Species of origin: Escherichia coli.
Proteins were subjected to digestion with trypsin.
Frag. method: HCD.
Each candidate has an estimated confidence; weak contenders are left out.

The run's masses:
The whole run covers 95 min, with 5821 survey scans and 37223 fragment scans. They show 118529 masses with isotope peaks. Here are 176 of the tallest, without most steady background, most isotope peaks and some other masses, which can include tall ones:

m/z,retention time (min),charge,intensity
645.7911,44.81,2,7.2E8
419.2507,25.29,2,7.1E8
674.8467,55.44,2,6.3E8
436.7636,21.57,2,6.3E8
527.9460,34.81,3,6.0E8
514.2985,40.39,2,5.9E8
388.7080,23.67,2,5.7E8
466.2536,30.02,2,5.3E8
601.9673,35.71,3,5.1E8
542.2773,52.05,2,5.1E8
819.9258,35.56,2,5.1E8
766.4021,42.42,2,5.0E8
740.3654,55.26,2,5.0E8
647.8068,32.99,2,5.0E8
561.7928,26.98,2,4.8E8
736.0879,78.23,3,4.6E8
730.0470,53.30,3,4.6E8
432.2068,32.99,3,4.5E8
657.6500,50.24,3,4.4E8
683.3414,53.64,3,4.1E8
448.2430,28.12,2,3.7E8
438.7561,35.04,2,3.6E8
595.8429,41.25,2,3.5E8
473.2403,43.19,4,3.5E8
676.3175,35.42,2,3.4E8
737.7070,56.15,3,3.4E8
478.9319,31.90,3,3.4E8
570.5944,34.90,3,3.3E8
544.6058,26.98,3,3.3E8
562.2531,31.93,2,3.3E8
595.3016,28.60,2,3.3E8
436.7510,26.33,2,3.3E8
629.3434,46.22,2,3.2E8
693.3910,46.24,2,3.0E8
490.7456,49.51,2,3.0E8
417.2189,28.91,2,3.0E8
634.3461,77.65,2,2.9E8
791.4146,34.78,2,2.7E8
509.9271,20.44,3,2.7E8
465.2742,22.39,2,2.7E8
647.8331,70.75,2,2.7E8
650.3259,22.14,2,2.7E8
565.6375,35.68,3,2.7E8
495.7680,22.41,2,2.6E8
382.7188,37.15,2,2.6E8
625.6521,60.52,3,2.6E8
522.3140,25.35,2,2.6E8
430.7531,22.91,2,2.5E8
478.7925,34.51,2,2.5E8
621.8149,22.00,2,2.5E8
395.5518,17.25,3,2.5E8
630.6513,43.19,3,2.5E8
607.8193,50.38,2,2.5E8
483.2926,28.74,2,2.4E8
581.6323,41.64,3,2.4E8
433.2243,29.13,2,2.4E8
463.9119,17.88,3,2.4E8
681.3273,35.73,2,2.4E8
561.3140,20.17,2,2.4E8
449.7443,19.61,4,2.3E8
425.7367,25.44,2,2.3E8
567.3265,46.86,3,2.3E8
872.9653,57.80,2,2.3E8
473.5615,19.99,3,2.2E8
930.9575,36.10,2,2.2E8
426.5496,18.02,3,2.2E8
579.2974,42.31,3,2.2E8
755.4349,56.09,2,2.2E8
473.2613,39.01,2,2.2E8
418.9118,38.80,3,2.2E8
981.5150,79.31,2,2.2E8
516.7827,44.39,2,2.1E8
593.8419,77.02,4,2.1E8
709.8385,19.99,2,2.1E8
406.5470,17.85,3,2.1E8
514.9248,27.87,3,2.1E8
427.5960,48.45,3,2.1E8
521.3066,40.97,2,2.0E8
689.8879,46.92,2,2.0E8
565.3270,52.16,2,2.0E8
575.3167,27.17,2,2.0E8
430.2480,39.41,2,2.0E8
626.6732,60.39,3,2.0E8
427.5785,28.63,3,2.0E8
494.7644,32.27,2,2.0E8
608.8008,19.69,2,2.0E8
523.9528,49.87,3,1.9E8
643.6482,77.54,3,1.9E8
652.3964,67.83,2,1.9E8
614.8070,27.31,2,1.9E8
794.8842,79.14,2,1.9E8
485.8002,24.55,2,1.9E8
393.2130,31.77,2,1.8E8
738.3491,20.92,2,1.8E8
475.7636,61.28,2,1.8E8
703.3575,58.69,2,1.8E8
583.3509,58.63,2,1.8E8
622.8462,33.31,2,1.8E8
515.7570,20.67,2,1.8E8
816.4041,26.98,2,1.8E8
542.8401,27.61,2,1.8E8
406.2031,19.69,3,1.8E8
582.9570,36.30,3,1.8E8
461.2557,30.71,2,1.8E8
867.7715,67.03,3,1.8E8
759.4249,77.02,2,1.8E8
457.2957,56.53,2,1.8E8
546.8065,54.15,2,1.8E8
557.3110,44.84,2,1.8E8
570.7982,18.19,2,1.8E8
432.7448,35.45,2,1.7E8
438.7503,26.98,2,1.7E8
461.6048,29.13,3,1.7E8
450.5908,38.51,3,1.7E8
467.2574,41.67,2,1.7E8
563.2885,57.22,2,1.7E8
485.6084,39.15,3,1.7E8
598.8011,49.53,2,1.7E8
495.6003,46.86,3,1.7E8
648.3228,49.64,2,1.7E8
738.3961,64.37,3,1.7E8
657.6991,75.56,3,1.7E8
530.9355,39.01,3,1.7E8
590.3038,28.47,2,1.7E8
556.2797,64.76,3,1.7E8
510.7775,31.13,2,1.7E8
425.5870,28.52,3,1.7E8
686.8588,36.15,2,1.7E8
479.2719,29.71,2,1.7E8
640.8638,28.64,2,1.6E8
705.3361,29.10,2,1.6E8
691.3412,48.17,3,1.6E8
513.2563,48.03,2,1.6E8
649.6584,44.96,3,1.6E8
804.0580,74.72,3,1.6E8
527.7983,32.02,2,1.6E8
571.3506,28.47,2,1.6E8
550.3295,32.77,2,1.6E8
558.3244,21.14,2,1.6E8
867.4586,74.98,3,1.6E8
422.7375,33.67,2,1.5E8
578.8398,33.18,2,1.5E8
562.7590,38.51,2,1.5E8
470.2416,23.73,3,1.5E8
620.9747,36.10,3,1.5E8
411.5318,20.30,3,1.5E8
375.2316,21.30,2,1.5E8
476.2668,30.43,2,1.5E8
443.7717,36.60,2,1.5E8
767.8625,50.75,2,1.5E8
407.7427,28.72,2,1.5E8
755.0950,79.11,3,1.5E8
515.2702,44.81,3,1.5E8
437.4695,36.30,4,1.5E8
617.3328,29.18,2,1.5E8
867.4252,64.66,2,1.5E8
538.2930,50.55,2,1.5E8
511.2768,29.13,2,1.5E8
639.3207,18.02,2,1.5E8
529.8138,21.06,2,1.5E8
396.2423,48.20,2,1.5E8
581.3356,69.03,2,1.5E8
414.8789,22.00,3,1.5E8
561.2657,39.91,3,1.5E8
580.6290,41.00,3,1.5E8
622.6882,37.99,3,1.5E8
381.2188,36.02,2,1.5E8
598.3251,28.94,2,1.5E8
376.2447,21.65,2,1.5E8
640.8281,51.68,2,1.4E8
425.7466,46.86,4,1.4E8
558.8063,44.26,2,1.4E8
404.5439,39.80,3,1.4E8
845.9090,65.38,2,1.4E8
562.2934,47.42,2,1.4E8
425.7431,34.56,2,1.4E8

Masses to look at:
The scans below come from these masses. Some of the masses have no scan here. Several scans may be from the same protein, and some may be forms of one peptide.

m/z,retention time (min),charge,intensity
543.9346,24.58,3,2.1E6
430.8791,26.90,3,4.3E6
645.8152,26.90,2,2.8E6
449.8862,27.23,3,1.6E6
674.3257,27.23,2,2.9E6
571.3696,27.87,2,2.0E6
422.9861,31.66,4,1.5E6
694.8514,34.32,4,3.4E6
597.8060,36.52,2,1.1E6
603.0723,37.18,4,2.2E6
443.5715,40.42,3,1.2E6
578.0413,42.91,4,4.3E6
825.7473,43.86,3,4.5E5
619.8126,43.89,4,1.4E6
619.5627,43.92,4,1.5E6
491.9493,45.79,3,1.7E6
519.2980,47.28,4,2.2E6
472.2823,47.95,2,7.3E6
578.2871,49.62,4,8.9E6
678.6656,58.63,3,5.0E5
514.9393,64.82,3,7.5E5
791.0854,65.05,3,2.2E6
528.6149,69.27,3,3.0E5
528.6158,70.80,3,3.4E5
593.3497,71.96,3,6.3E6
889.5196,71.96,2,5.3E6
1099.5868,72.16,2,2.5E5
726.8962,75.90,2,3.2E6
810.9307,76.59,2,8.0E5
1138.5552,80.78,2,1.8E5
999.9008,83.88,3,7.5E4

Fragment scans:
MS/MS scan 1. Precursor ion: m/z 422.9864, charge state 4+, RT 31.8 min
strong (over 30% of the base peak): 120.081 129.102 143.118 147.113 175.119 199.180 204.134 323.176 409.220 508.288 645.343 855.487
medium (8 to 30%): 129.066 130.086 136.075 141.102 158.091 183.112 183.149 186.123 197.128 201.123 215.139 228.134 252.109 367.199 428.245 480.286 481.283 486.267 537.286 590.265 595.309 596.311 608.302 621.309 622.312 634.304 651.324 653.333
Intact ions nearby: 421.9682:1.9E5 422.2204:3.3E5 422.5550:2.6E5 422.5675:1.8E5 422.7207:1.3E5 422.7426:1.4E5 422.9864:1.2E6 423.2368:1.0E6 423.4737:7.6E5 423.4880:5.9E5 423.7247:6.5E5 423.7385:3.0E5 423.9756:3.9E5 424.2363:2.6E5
Assignment: LIEQHNVPLHVAYR (confidence 0.90)
From: Adenine deaminase (ade, Q7A9L5)
Peak labels: immonium Y 136.075; y(1)-NH3 158.091; y(1) 175.119; a(2) 199.180; y(5)^2 323.176; y(3) 409.220; y(7)^2 428.245; y(4) 508.288; y(5) 645.343; y(7) 855.487

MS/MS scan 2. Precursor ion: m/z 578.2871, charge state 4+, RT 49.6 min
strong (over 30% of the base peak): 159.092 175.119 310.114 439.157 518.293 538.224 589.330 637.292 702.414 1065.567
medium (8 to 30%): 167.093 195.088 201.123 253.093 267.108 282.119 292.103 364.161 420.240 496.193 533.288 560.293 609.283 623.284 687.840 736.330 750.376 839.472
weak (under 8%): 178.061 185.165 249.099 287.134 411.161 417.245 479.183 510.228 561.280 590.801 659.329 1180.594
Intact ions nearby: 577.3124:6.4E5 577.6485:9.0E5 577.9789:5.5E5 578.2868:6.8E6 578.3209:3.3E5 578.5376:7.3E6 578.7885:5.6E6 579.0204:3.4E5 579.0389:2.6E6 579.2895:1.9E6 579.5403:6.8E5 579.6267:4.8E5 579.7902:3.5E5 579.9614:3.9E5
Assignment: N[Deamidated]GHEVVLWGHDPEHIATLER (confidence 0.95)
From: Glycerol-3-phosphate dehydrogenase [NAD(P)+] (gpsA, P0A6S9)
Peak labels: immonium W 159.092; internal GH-CO 167.093; y(1) 175.119; internal GH 195.088; internal HE-H2O 249.099; internal HD 253.093; internal HE 267.108; a(3) 282.119; y(2)-NH3 287.134; b(3)-H2O 292.103; b(3) 310.114; internal PEH 364.161; a(4) 411.161; y(3) 417.245; y(7)^2 420.240; b(4) 439.157; internal WGHD 496.193; a(5) 510.228; y(4) 518.293; y(9)^2 533.288; b(5) 538.224; y(5) 589.330; y(10)^2 590.801; b(11)^2 623.284; b(6) 637.292; y(11)^2 659.329; y(12)^2 687.840; y(6) 702.414; b(13)^2 736.330; b(7) 750.376; y(7) 839.472; y(9) 1065.567; y(10) 1180.594

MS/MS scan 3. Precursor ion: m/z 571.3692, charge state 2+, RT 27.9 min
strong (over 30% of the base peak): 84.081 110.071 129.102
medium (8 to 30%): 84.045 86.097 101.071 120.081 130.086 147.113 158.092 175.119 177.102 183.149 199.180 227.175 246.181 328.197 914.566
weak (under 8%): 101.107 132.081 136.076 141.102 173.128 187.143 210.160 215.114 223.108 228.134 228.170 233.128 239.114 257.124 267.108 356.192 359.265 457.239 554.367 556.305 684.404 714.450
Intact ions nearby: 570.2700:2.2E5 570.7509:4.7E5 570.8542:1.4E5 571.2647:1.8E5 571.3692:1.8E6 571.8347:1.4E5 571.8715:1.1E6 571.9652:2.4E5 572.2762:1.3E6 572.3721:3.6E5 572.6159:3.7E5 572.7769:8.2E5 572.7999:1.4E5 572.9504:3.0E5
Assignment: KVTVQQVLVK (confidence 0.99)
From: Adenine deaminase (ade, Q7A9L5)
Peak labels: immonium Q-NH3 84.045; immonium K-NH3 84.081; immonium L/I 86.097; immonium Q 101.071; a(1) 101.107; y(1)-H2O 129.102; y(1)-NH3 130.086; y(1) 147.113; b(2)-H2O 210.160; b(2) 228.170; y(2) 246.181; internal VQQ 356.192; y(3) 359.265; internal TVQQ 457.239; b(6) 684.404; y(6) 714.450; y(8) 914.566

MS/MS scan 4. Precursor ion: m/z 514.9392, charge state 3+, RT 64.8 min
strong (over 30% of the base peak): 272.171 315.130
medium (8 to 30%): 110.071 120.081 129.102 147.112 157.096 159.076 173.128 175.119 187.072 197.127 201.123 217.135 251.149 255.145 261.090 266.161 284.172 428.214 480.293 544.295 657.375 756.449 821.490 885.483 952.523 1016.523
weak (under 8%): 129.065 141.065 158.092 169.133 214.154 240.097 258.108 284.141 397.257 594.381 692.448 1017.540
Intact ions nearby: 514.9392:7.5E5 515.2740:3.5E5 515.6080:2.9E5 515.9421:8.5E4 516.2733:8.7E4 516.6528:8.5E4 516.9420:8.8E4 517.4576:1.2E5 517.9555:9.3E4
Assignment: VGEQLMEVLM[Oxidation]LHK (confidence 0.99)
From: Oligopeptide transport ATP-binding protein OppD (oppD, P76027)
Peak labels: immonium H 110.071; a(2) 129.102; y(1) 147.112; b(2) 157.096; y(2)-H2O 266.161; y(2) 284.172; internal GEQ 315.130; y(3) 397.257; internal GEQL 428.214; y(4)-CH4SO 480.293; y(4) 544.295; y(5) 657.375; y(6)-CH4SO 692.448; y(6) 756.449; y(7)-CH4SO 821.490; y(7) 885.483; y(8)-CH4SO 952.523; y(8) 1016.523

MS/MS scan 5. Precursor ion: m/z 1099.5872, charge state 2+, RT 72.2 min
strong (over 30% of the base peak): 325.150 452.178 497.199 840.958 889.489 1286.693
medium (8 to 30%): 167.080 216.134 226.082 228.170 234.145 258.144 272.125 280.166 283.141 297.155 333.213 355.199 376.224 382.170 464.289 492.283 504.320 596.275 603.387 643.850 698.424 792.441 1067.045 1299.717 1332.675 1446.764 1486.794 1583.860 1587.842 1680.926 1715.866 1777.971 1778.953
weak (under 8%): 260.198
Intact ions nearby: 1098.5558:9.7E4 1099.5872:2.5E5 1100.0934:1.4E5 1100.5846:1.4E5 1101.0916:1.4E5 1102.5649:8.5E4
Assignment: SGLYPPPSLPSGLGTEAAGIVSK (confidence 0.90)
From: Quinone oxidoreductase 1 (qorA, P28304)
Peak labels: y(2)-H2O 216.134; y(2) 234.145; b(3) 258.144; internal EAA 272.125; y(3) 333.213; internal LPSG 355.199; internal PPPSL 492.283; y(14)^2 643.850; y(17)^2 792.441; y(18)^2 840.958; y(19)^2 889.489; y(14) 1286.693; y(16) 1486.794; y(17) 1583.860; y(18) 1680.926; y(19) 1777.971

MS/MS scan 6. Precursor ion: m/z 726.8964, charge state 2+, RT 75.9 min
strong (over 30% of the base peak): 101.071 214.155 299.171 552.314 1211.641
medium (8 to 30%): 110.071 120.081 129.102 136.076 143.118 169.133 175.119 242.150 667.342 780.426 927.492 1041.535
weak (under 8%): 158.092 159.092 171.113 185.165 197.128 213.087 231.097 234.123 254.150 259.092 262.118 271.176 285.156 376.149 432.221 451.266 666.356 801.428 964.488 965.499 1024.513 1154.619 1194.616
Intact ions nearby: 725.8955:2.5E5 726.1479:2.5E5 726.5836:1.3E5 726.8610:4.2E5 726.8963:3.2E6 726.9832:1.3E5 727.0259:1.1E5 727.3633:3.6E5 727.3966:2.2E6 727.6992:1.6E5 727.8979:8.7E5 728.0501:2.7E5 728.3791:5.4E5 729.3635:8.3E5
Assignment: [Carbamidomethyl]-AIGINFIDTYIR (confidence 0.65)
From: Quinone oxidoreductase 1 (qorA, P28304), if the peptide is right
Peak labels: a(1) 101.071; immonium F 120.081; immonium Y 136.076; internal IG-CO 143.118; y(1)-NH3 158.092; internal IG 171.113; y(1) 175.119; a(2) 214.155; internal NF-CO 234.123; b(2) 242.150; internal NF 262.118; a(3) 271.176; internal GIN 285.156; b(3) 299.171; internal GINF 432.221; y(3) 451.266; y(4) 552.314; y(5) 667.342; y(6) 780.426; y(7) 927.492; y(8)-NH3 1024.513; y(8) 1041.535; y(9) 1154.619; y(10)-NH3 1194.616; y(10) 1211.641

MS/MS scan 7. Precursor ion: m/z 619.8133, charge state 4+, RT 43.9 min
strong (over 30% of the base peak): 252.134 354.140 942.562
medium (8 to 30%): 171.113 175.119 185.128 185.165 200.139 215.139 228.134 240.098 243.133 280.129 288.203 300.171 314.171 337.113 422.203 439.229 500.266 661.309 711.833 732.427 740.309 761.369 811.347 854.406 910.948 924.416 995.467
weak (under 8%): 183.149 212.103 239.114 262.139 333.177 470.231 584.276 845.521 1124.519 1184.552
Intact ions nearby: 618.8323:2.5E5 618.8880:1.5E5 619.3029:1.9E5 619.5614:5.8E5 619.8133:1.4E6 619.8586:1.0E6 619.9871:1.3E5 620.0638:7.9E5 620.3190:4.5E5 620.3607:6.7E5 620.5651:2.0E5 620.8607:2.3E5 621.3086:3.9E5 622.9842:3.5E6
Assignment: EQNIAVLWVTHDKDEINHADK with an M+1 precursor (confidence 0.99)
From: Probable iron export ATP-binding protein FetA (fetA, P77279)
Peak labels: b(2)-H2O 240.098; y(2) 262.139; y(3) 333.177; b(3)-H2O 354.140; y(4) 470.231; y(5) 584.276; y(11)^2 661.309; y(12)^2 711.833; y(13)^2 761.369; y(14)^2 854.406; y(15)^2 910.948; y(10) 1184.552

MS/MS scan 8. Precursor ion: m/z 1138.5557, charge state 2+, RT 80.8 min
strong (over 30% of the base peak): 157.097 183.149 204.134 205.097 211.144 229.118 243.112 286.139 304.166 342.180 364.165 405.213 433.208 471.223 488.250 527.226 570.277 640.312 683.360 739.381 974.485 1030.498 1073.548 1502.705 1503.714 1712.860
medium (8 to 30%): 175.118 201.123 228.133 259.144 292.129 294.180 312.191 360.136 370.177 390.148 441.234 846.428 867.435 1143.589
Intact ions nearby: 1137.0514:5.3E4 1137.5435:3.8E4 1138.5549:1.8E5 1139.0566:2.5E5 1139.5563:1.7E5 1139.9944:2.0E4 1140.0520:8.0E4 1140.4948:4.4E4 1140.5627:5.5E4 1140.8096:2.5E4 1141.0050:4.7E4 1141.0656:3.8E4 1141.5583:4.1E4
Assignment: FGVEMPITEEIYQVLYC[Carbamidomethyl]GK (confidence 0.99)
From: Glycerol-3-phosphate dehydrogenase [NAD(P)+] (gpsA, P0A6S9)
Peak labels: internal GV 157.097; internal PI-CO 183.149; internal VE-CO 201.123; y(2) 204.134; b(2) 205.097; internal PI 211.144; internal QV 228.133; internal VE 229.118; internal GVE 286.139; internal YQ 292.129; internal PIT-H2O 294.180; b(3) 304.166; internal PIT 312.191; y(3) 364.165; a(4) 405.213; b(4) 433.208; internal PITE 441.234; internal EMPI 471.223; y(4) 527.226; internal PITEE 570.277; y(5) 640.312; internal PITEEI 683.360; y(6) 739.381; y(7) 867.435; y(8) 1030.498; y(9) 1143.589; y(12) 1502.705; y(12) M+1 1503.714; y(14) 1712.860

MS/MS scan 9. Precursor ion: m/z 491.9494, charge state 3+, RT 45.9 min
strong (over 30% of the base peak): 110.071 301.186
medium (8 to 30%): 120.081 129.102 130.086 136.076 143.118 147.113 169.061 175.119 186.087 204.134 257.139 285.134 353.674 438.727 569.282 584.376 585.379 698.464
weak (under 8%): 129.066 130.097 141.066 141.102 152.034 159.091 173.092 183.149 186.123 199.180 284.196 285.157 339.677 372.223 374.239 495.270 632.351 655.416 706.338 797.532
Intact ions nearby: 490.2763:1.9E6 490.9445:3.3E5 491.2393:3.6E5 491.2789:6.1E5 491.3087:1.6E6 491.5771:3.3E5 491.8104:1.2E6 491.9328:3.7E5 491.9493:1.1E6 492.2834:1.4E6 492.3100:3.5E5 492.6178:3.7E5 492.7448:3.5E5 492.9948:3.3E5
Assignment: HFGLNHLGLLAPGK (confidence 0.99)
From: Adenine deaminase (ade, Q7A9L5)
Peak labels: immonium H 110.071; immonium F 120.081; y(1)-H2O 129.102; y(1)-NH3 130.086; y(1) 147.113; y(2)-H2O 186.123; y(2) 204.134; a(2) 257.139; internal LGL 284.196; b(2) 285.134; internal GLN 285.157; y(3) 301.186; b(6)^2 353.674; y(4) 372.223; b(8)^2 438.727; b(9)^2 495.270; b(5) 569.282; y(7) 655.416; b(6) 706.338

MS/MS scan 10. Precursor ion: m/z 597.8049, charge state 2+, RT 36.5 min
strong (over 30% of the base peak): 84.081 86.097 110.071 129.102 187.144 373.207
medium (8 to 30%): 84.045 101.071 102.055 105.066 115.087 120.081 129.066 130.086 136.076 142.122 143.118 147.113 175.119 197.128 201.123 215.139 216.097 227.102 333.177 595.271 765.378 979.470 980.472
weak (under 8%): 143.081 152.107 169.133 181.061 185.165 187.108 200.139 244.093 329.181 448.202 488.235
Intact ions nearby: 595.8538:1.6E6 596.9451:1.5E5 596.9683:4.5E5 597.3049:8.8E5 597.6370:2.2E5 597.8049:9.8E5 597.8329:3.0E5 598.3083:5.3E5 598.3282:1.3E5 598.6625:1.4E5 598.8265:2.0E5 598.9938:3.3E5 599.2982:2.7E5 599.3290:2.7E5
Assignment: LTSQGLFDGEK (confidence 0.99)
From: Adenine deaminase (ade, Q7A9L5)
Peak labels: immonium E-H2O 84.045; immonium K-NH3 84.081; immonium L/I 86.097; immonium Q 101.071; immonium E 102.055; immonium F 120.081; y(1)-H2O 129.102; y(1)-NH3 130.086; y(1) 147.113; a(2) 187.144; b(2)-H2O 197.128; b(2) 215.139; internal SQ 216.097; y(3) 333.177; y(4) 448.202; y(5) 595.271; y(7) 765.378; y(9) 980.472

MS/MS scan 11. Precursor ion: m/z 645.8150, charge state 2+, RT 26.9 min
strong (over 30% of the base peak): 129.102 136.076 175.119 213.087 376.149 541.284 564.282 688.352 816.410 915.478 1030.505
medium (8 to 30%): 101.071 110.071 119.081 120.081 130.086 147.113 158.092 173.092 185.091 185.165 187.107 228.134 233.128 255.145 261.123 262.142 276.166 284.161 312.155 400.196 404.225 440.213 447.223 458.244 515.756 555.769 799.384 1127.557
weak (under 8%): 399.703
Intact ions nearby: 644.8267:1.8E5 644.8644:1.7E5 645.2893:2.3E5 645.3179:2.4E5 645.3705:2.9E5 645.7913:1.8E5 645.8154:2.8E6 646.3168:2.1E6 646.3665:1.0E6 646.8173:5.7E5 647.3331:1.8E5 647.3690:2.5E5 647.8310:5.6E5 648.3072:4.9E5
Assignment: YPDVQFHQTR (confidence 0.99)
From: Peptide chain release factor 3 (prfC, P0A7I6)
Peak labels: immonium Q 101.071; immonium H 110.071; immonium F 120.081; immonium Y 136.076; y(1)-NH3 158.092; y(1) 175.119; internal PD-CO 185.091; internal PD 213.087; internal VQ 228.134; a(2) 233.128; b(2) 261.123; y(2) 276.166; internal PDV 312.155; b(3) 376.149; y(6)-H2O^2 399.703; y(6)-NH3^2 400.196; y(3) 404.225; internal PDVQ 440.213; y(7)^2 458.244; y(8)^2 515.756; y(4) 541.284; y(9)-NH3^2 555.769; y(9)^2 564.282; y(5) 688.352; y(6)-NH3 799.384; y(6) 816.410; y(7) 915.478; y(8) 1030.505; y(9) 1127.557

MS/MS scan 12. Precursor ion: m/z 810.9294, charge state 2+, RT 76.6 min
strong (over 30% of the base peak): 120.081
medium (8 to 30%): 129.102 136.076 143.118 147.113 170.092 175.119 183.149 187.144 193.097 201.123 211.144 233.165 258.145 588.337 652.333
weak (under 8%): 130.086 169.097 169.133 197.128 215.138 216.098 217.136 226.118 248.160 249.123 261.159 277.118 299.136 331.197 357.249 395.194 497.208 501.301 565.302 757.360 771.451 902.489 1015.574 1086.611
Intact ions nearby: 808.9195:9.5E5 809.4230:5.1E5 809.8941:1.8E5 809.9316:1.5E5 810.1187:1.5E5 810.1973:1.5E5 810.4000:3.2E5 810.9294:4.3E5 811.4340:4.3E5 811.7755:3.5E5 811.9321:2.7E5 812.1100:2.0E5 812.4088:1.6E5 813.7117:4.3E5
Assignment: SQTAFALMGLLAANGR (confidence 0.90)
From: Oligopeptide transport ATP-binding protein OppD (oppD, P76027)
Peak labels: immonium F 120.081; y(1) 175.119; b(2) 216.098; b(3)-H2O 299.136; y(8) 771.451; y(9) 902.489; y(10) 1015.574; y(11) 1086.611

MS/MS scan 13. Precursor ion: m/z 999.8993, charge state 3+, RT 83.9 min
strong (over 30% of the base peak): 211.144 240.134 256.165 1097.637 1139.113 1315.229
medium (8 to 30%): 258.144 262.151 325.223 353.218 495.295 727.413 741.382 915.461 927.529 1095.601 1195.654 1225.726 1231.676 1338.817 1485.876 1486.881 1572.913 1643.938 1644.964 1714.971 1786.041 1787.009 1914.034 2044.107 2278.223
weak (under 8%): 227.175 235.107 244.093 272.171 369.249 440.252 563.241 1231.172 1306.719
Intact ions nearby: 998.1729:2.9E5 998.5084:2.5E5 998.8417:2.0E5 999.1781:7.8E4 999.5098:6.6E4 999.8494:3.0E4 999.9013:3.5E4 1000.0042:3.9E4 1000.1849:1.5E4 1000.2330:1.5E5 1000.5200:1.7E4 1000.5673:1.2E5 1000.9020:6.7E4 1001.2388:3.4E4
Assignment: AAILPAAISFEQAAASFLKGLTVYYLLR (confidence 0.99)
From: Quinone oxidoreductase 1 (qorA, P28304)
Peak labels: internal LP 211.144; internal IL 227.175; internal SF 235.107; internal PAA 240.134; b(3) 256.165; internal LPAA 353.218; b(4) 369.249; internal PAAIS 440.252; y(5) 727.413; y(7) 927.529; y(19)^2 1095.601; y(9) 1097.637; y(20)^2 1139.113; y(21)^2 1195.654; y(10) 1225.726; y(22)^2 1231.172; y(22)^2 M+1 1231.676; y(24)-NH3^2 1306.719; y(24)^2 1315.229; y(11) 1338.817; y(12) 1485.876; y(12) M+1 1486.881; y(13) 1572.913; y(14) 1643.938; y(15) 1714.971; y(16) 1786.041

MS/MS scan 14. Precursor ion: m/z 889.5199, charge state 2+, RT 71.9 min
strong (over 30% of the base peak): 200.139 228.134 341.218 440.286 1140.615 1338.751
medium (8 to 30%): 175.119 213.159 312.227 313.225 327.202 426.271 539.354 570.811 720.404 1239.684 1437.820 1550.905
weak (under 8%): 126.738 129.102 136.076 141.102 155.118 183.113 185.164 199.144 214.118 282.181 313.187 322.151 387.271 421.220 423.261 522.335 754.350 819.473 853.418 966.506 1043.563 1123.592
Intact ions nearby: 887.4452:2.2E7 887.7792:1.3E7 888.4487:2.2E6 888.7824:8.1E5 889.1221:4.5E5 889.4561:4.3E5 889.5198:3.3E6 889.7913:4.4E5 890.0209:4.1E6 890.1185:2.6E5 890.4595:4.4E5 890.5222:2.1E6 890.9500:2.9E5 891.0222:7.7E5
Assignment: NILVVVPSHVFGEVLR (confidence 0.99)
From: Glycerol-3-phosphate dehydrogenase [NAD(P)+] (gpsA, P0A6S9)
Peak labels: y(1) 175.119; internal LV-CO 185.164; internal VV 199.144; a(2) 200.139; internal LV 213.159; b(2) 228.134; internal LVV 312.227; a(3) 313.225; internal PSH 322.151; b(3) 341.218; y(3) 387.271; internal VPSH 421.220; b(4)-NH3 423.261; b(4) 440.286; b(5) 539.354; y(10)^2 570.811; y(6) 720.404; y(7) 819.473; y(9) 1043.563; y(10)-NH3 1123.592; y(10) 1140.615; y(11) 1239.684; y(12) 1338.751; y(13) 1437.820; y(14) 1550.905

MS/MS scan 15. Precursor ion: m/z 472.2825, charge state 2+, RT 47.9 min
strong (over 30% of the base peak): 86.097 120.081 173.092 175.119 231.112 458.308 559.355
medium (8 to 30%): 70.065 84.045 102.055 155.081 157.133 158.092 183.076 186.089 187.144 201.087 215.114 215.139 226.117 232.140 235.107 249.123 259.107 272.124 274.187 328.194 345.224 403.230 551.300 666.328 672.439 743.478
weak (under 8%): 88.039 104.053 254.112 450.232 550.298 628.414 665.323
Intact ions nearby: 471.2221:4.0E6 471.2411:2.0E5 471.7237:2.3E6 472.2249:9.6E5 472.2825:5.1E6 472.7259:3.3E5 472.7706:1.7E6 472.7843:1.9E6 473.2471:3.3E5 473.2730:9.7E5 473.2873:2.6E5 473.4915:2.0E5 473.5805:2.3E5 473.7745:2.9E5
Assignment: EAALTLLGR (confidence 0.99)
From: Glycerol-3-phosphate dehydrogenase [NAD(P)+] (gpsA, P0A6S9)
Peak labels: immonium E-H2O 84.045; immonium L/I 86.097; a(1) 102.055; y(1)-NH3 158.092; a(2) 173.092; y(1) 175.119; b(2)-H2O 183.076; internal LT-CO 187.144; b(2) 201.087; y(2)-NH3 215.114; internal LT 215.139; y(2) 232.140; b(3)-H2O 254.112; b(3) 272.124; y(3)-NH3 328.194; y(3) 345.224; y(4) 458.308; y(5) 559.355; y(6) 672.439; y(7) 743.478

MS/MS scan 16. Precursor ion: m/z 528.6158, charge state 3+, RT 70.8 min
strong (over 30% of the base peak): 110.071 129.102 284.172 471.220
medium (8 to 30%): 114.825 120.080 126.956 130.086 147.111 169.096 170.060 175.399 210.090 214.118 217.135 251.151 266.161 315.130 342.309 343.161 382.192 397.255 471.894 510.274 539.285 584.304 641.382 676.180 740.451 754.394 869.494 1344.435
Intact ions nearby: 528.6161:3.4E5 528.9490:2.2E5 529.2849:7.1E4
Against scan 4, the neutral mass is about 41.03 Da heavier. Shared peaks include that scan's y(1), y(2) and y(3).
Assignment: [Carbamidomethyl]-VGEQLMEVLMLHK (confidence 0.75)
From: Oligopeptide transport ATP-binding protein OppD (oppD, P76027), if the peptide is right
Peak labels: immonium H 110.071; a(1) 129.102; y(1)-NH3 130.086; y(1) 147.111; b(2) 214.118; internal LH 251.151; y(2)-H2O 266.161; y(2) 284.172; internal GEQ 315.130; b(3) 343.161; internal MLH 382.192; y(3) 397.255; b(4) 471.220; b(5) 584.304; y(5) 641.382; y(6) 740.451; y(7) 869.494

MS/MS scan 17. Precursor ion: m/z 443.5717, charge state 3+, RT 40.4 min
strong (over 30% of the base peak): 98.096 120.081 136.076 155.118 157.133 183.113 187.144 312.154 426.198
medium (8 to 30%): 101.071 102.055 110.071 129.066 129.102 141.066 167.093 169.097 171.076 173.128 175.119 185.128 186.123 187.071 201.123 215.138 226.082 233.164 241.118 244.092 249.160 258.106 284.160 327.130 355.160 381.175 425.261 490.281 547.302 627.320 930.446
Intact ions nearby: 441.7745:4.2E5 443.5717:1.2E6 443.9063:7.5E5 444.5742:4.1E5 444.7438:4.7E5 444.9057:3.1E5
Assignment: TLLM[Oxidation]AGVSHDLR (confidence 0.85)
From: Sensor histidine kinase EnvZ (envZ, P0AEJ4)
Peak labels: immonium H 110.071; y(1) 175.119; a(2) 187.144; b(2) 215.138; y(5) 627.320

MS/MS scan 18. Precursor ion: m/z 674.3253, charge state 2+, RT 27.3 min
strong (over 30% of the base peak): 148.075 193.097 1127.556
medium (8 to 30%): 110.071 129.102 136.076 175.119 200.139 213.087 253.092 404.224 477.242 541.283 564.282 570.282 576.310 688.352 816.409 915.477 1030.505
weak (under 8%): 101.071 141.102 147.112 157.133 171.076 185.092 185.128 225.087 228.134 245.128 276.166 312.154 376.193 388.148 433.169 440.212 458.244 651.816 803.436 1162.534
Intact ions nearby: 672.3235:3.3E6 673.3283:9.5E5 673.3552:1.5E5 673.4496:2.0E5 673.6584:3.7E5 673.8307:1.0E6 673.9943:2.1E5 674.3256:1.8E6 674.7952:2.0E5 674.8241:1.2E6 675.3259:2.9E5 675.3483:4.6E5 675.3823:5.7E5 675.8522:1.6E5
Relative to scan 11, this peptide measures about 57.02 Da heavier. Recurring here: scan 11's y(4), y(5), y(6), y(7), y(7)^2, y(8), y(9) and y(9)^2. Shifted by that mass: scan 11's b(3) to 433.169.
Assignment: [Carbamidomethyl]-YPDVQFHQTR (confidence 0.85)
From: Peptide chain release factor 3 (prfC, P0A7I6)
Peak labels: immonium Q 101.071; immonium H 110.071; immonium Y 136.076; y(1) 175.119; internal PD-CO 185.092; a(1) 193.097; internal VQ-CO 200.139; internal PD 213.087; internal VQ 228.134; y(2) 276.166; internal PDV 312.154; y(3) 404.224; b(3) 433.169; internal PDVQ 440.212; y(7)^2 458.244; y(4) 541.283; y(9)^2 564.282; y(5) 688.352; y(6) 816.409; y(7) 915.477; y(8) 1030.505; y(9) 1127.556

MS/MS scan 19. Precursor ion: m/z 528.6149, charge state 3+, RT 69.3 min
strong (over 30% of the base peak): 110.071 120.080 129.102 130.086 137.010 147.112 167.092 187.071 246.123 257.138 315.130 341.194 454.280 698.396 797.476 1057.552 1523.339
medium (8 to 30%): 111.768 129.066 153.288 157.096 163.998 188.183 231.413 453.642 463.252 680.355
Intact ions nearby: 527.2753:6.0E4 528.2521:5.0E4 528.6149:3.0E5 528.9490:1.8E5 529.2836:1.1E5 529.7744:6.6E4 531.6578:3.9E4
Against scan 4, the neutral mass is about 41.03 Da heavier. Shared peaks include that scan's b(2) and y(1). Moved by the same mass: scan 4's y(5) to 698.396, y(6) to 797.476, y(8) to 1057.552.
Assignment: VGEQLMEVLMLH[Carbamidomethyl]K (confidence 0.75)
From: Oligopeptide transport ATP-binding protein OppD (oppD, P76027), if the peptide is right
Peak labels: immonium H 110.071; a(2) 129.102; y(1)-NH3 130.086; y(1) 147.112; b(2) 157.096; internal GE 187.071; internal GEQ 315.130; y(2) 341.194; y(3) 454.280; y(5) 698.396; y(6) 797.476; y(8) 1057.552

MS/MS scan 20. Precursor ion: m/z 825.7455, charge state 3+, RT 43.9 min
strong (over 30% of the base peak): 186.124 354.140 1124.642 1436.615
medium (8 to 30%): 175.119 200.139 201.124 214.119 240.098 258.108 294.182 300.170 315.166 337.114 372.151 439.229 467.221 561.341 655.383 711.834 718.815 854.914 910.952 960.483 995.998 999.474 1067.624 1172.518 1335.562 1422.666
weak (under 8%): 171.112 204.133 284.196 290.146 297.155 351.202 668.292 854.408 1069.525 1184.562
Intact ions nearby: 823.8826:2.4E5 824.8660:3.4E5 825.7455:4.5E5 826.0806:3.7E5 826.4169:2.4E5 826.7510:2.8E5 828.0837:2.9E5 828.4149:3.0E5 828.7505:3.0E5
Assignment: EQNIAVLWVTHDKDEINHADK (confidence 0.90)
From: Probable iron export ATP-binding protein FetA (fetA, P77279)
Peak labels: b(2)-H2O 240.098; b(2) 258.108; internal IAV 284.196; y(3)-H2O 315.166; b(3)-H2O 354.140; b(3) 372.151; b(4)-H2O 467.221; y(12)^2 711.834; y(14)^2 854.408; y(14)^2 M+1 854.914; y(15)^2 910.952; y(16)^2 960.483; y(17)^2 995.998; y(9) 1069.525; y(10) 1184.562; y(12) 1422.666

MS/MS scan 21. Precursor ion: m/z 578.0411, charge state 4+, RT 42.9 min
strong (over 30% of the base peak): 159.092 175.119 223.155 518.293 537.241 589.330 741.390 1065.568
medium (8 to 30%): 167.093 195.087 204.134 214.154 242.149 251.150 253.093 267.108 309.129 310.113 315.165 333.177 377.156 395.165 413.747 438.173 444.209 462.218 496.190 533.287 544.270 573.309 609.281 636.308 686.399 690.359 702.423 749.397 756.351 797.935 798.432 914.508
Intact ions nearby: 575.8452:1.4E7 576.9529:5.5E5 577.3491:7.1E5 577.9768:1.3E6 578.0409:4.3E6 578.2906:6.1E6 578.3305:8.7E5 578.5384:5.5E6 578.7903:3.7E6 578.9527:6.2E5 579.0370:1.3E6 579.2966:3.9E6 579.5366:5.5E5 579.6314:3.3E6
Compared with scan 2, this peptide measures about 0.98 Da lighter. Recurring here: scan 2's y(1), y(4), y(5), y(9) and y(9)^2. Shifted by that mass: that scan's b(3) to 309.129, b(4) to 438.173, b(5) to 537.241, b(6) to 636.308, b(7) to 749.397.
Assignment: NGHEVVLWGHDPEHIATLER (confidence 0.99)
From: Glycerol-3-phosphate dehydrogenase [NAD(P)+] (gpsA, P0A6S9)
Peak labels: immonium W 159.092; internal GH-CO 167.093; y(1) 175.119; internal GH 195.087; internal HI-CO 223.155; internal HI 251.150; internal HD 253.093; internal HE 267.108; b(3) 309.129; internal GHD 310.113; b(4) 438.173; internal WGHD 496.190; y(4) 518.293; y(9)^2 533.287; b(5) 537.241; y(5) 589.330; b(6) 636.308; b(7) 749.397; y(9) 1065.568

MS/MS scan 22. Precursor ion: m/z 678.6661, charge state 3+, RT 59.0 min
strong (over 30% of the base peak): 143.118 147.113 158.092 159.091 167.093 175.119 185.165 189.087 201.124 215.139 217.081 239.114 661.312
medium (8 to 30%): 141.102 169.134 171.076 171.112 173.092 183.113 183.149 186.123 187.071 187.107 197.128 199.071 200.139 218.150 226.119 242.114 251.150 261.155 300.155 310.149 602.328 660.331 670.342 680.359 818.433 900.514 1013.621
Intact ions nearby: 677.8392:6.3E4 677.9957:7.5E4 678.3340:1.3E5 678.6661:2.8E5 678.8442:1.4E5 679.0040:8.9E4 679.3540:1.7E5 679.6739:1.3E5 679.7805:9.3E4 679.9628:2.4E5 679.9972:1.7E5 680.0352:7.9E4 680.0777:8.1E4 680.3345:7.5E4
Assignment: unassigned

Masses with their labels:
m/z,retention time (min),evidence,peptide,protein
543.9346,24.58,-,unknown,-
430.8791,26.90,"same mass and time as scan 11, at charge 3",YPDVQFHQTR,prfC
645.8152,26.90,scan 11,YPDVQFHQTR,prfC
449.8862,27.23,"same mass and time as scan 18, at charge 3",[Carbamidomethyl]-YPDVQFHQTR,prfC
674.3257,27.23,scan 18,[Carbamidomethyl]-YPDVQFHQTR,prfC
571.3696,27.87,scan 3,KVTVQQVLVK,ade
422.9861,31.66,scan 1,LIEQHNVPLHVAYR,ade
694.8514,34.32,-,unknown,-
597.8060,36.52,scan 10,LTSQGLFDGEK,ade
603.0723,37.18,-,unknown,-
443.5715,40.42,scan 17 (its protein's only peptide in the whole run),TLLM[Oxidation]AGVSHDLR,envZ (rests on one peptide)
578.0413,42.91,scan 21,NGHEVVLWGHDPEHIATLER,gpsA
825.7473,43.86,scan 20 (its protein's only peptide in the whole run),EQNIAVLWVTHDKDEINHADK,fetA (rests on one peptide)
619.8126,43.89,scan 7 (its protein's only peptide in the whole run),EQNIAVLWVTHDKDEINHADK with an M+1 precursor,fetA (rests on one peptide)
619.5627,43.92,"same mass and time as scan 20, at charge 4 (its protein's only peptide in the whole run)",EQNIAVLWVTHDKDEINHADK,fetA (rests on one peptide)
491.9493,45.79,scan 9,HFGLNHLGLLAPGK,ade
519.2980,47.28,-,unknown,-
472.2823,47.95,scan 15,EAALTLLGR,gpsA
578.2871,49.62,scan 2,N[Deamidated]GHEVVLWGHDPEHIATLER,gpsA
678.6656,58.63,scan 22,unknown,-
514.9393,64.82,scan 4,VGEQLMEVLM[Oxidation]LHK,oppD
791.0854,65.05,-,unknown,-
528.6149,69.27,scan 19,VGEQLMEVLMLH[Carbamidomethyl]K (uncertain),"oppD, if the peptide is right"
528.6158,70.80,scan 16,[Carbamidomethyl]-VGEQLMEVLMLHK (uncertain),"oppD, if the peptide is right"
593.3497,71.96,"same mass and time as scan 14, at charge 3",NILVVVPSHVFGEVLR,gpsA
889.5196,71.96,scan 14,NILVVVPSHVFGEVLR,gpsA
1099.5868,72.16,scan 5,SGLYPPPSLPSGLGTEAAGIVSK,qorA
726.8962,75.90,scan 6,[Carbamidomethyl]-AIGINFIDTYIR (uncertain),"qorA, if the peptide is right"
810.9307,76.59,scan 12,SQTAFALMGLLAANGR,oppD
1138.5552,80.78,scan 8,FGVEMPITEEIYQVLYC[Carbamidomethyl]GK,gpsA
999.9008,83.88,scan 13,AAILPAAISFEQAAASFLKGLTVYYLLR,qorA

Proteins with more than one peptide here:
- Scans 1, 3, 9 and 10: 4 peptides of Adenine deaminase (ade, Q7A9L5). These scans cover residues 304-317, 326-339, 351-360 and 568-578 of its 588 residues.
- Scans 2, 8, 14, 15 and 21: 4 peptides of Glycerol-3-phosphate dehydrogenase [NAD(P)+] (gpsA, P0A6S9). These scans cover residues 27-46, 78-93, 300-318 and 322-330 of its 339 residues.
- Scans 4 and 12: 2 peptides of Oligopeptide transport ATP-binding protein OppD (oppD, P76027). These scans cover residues 63-78 and 123-135 of its 337 residues. Scans 16 and 19 may belong here too.
- Scans 5 and 13: 2 peptides of Quinone oxidoreductase 1 (qorA, P28304). These scans cover residues 49-71 and 106-133 of its 327 residues. Scan 6 may belong here too.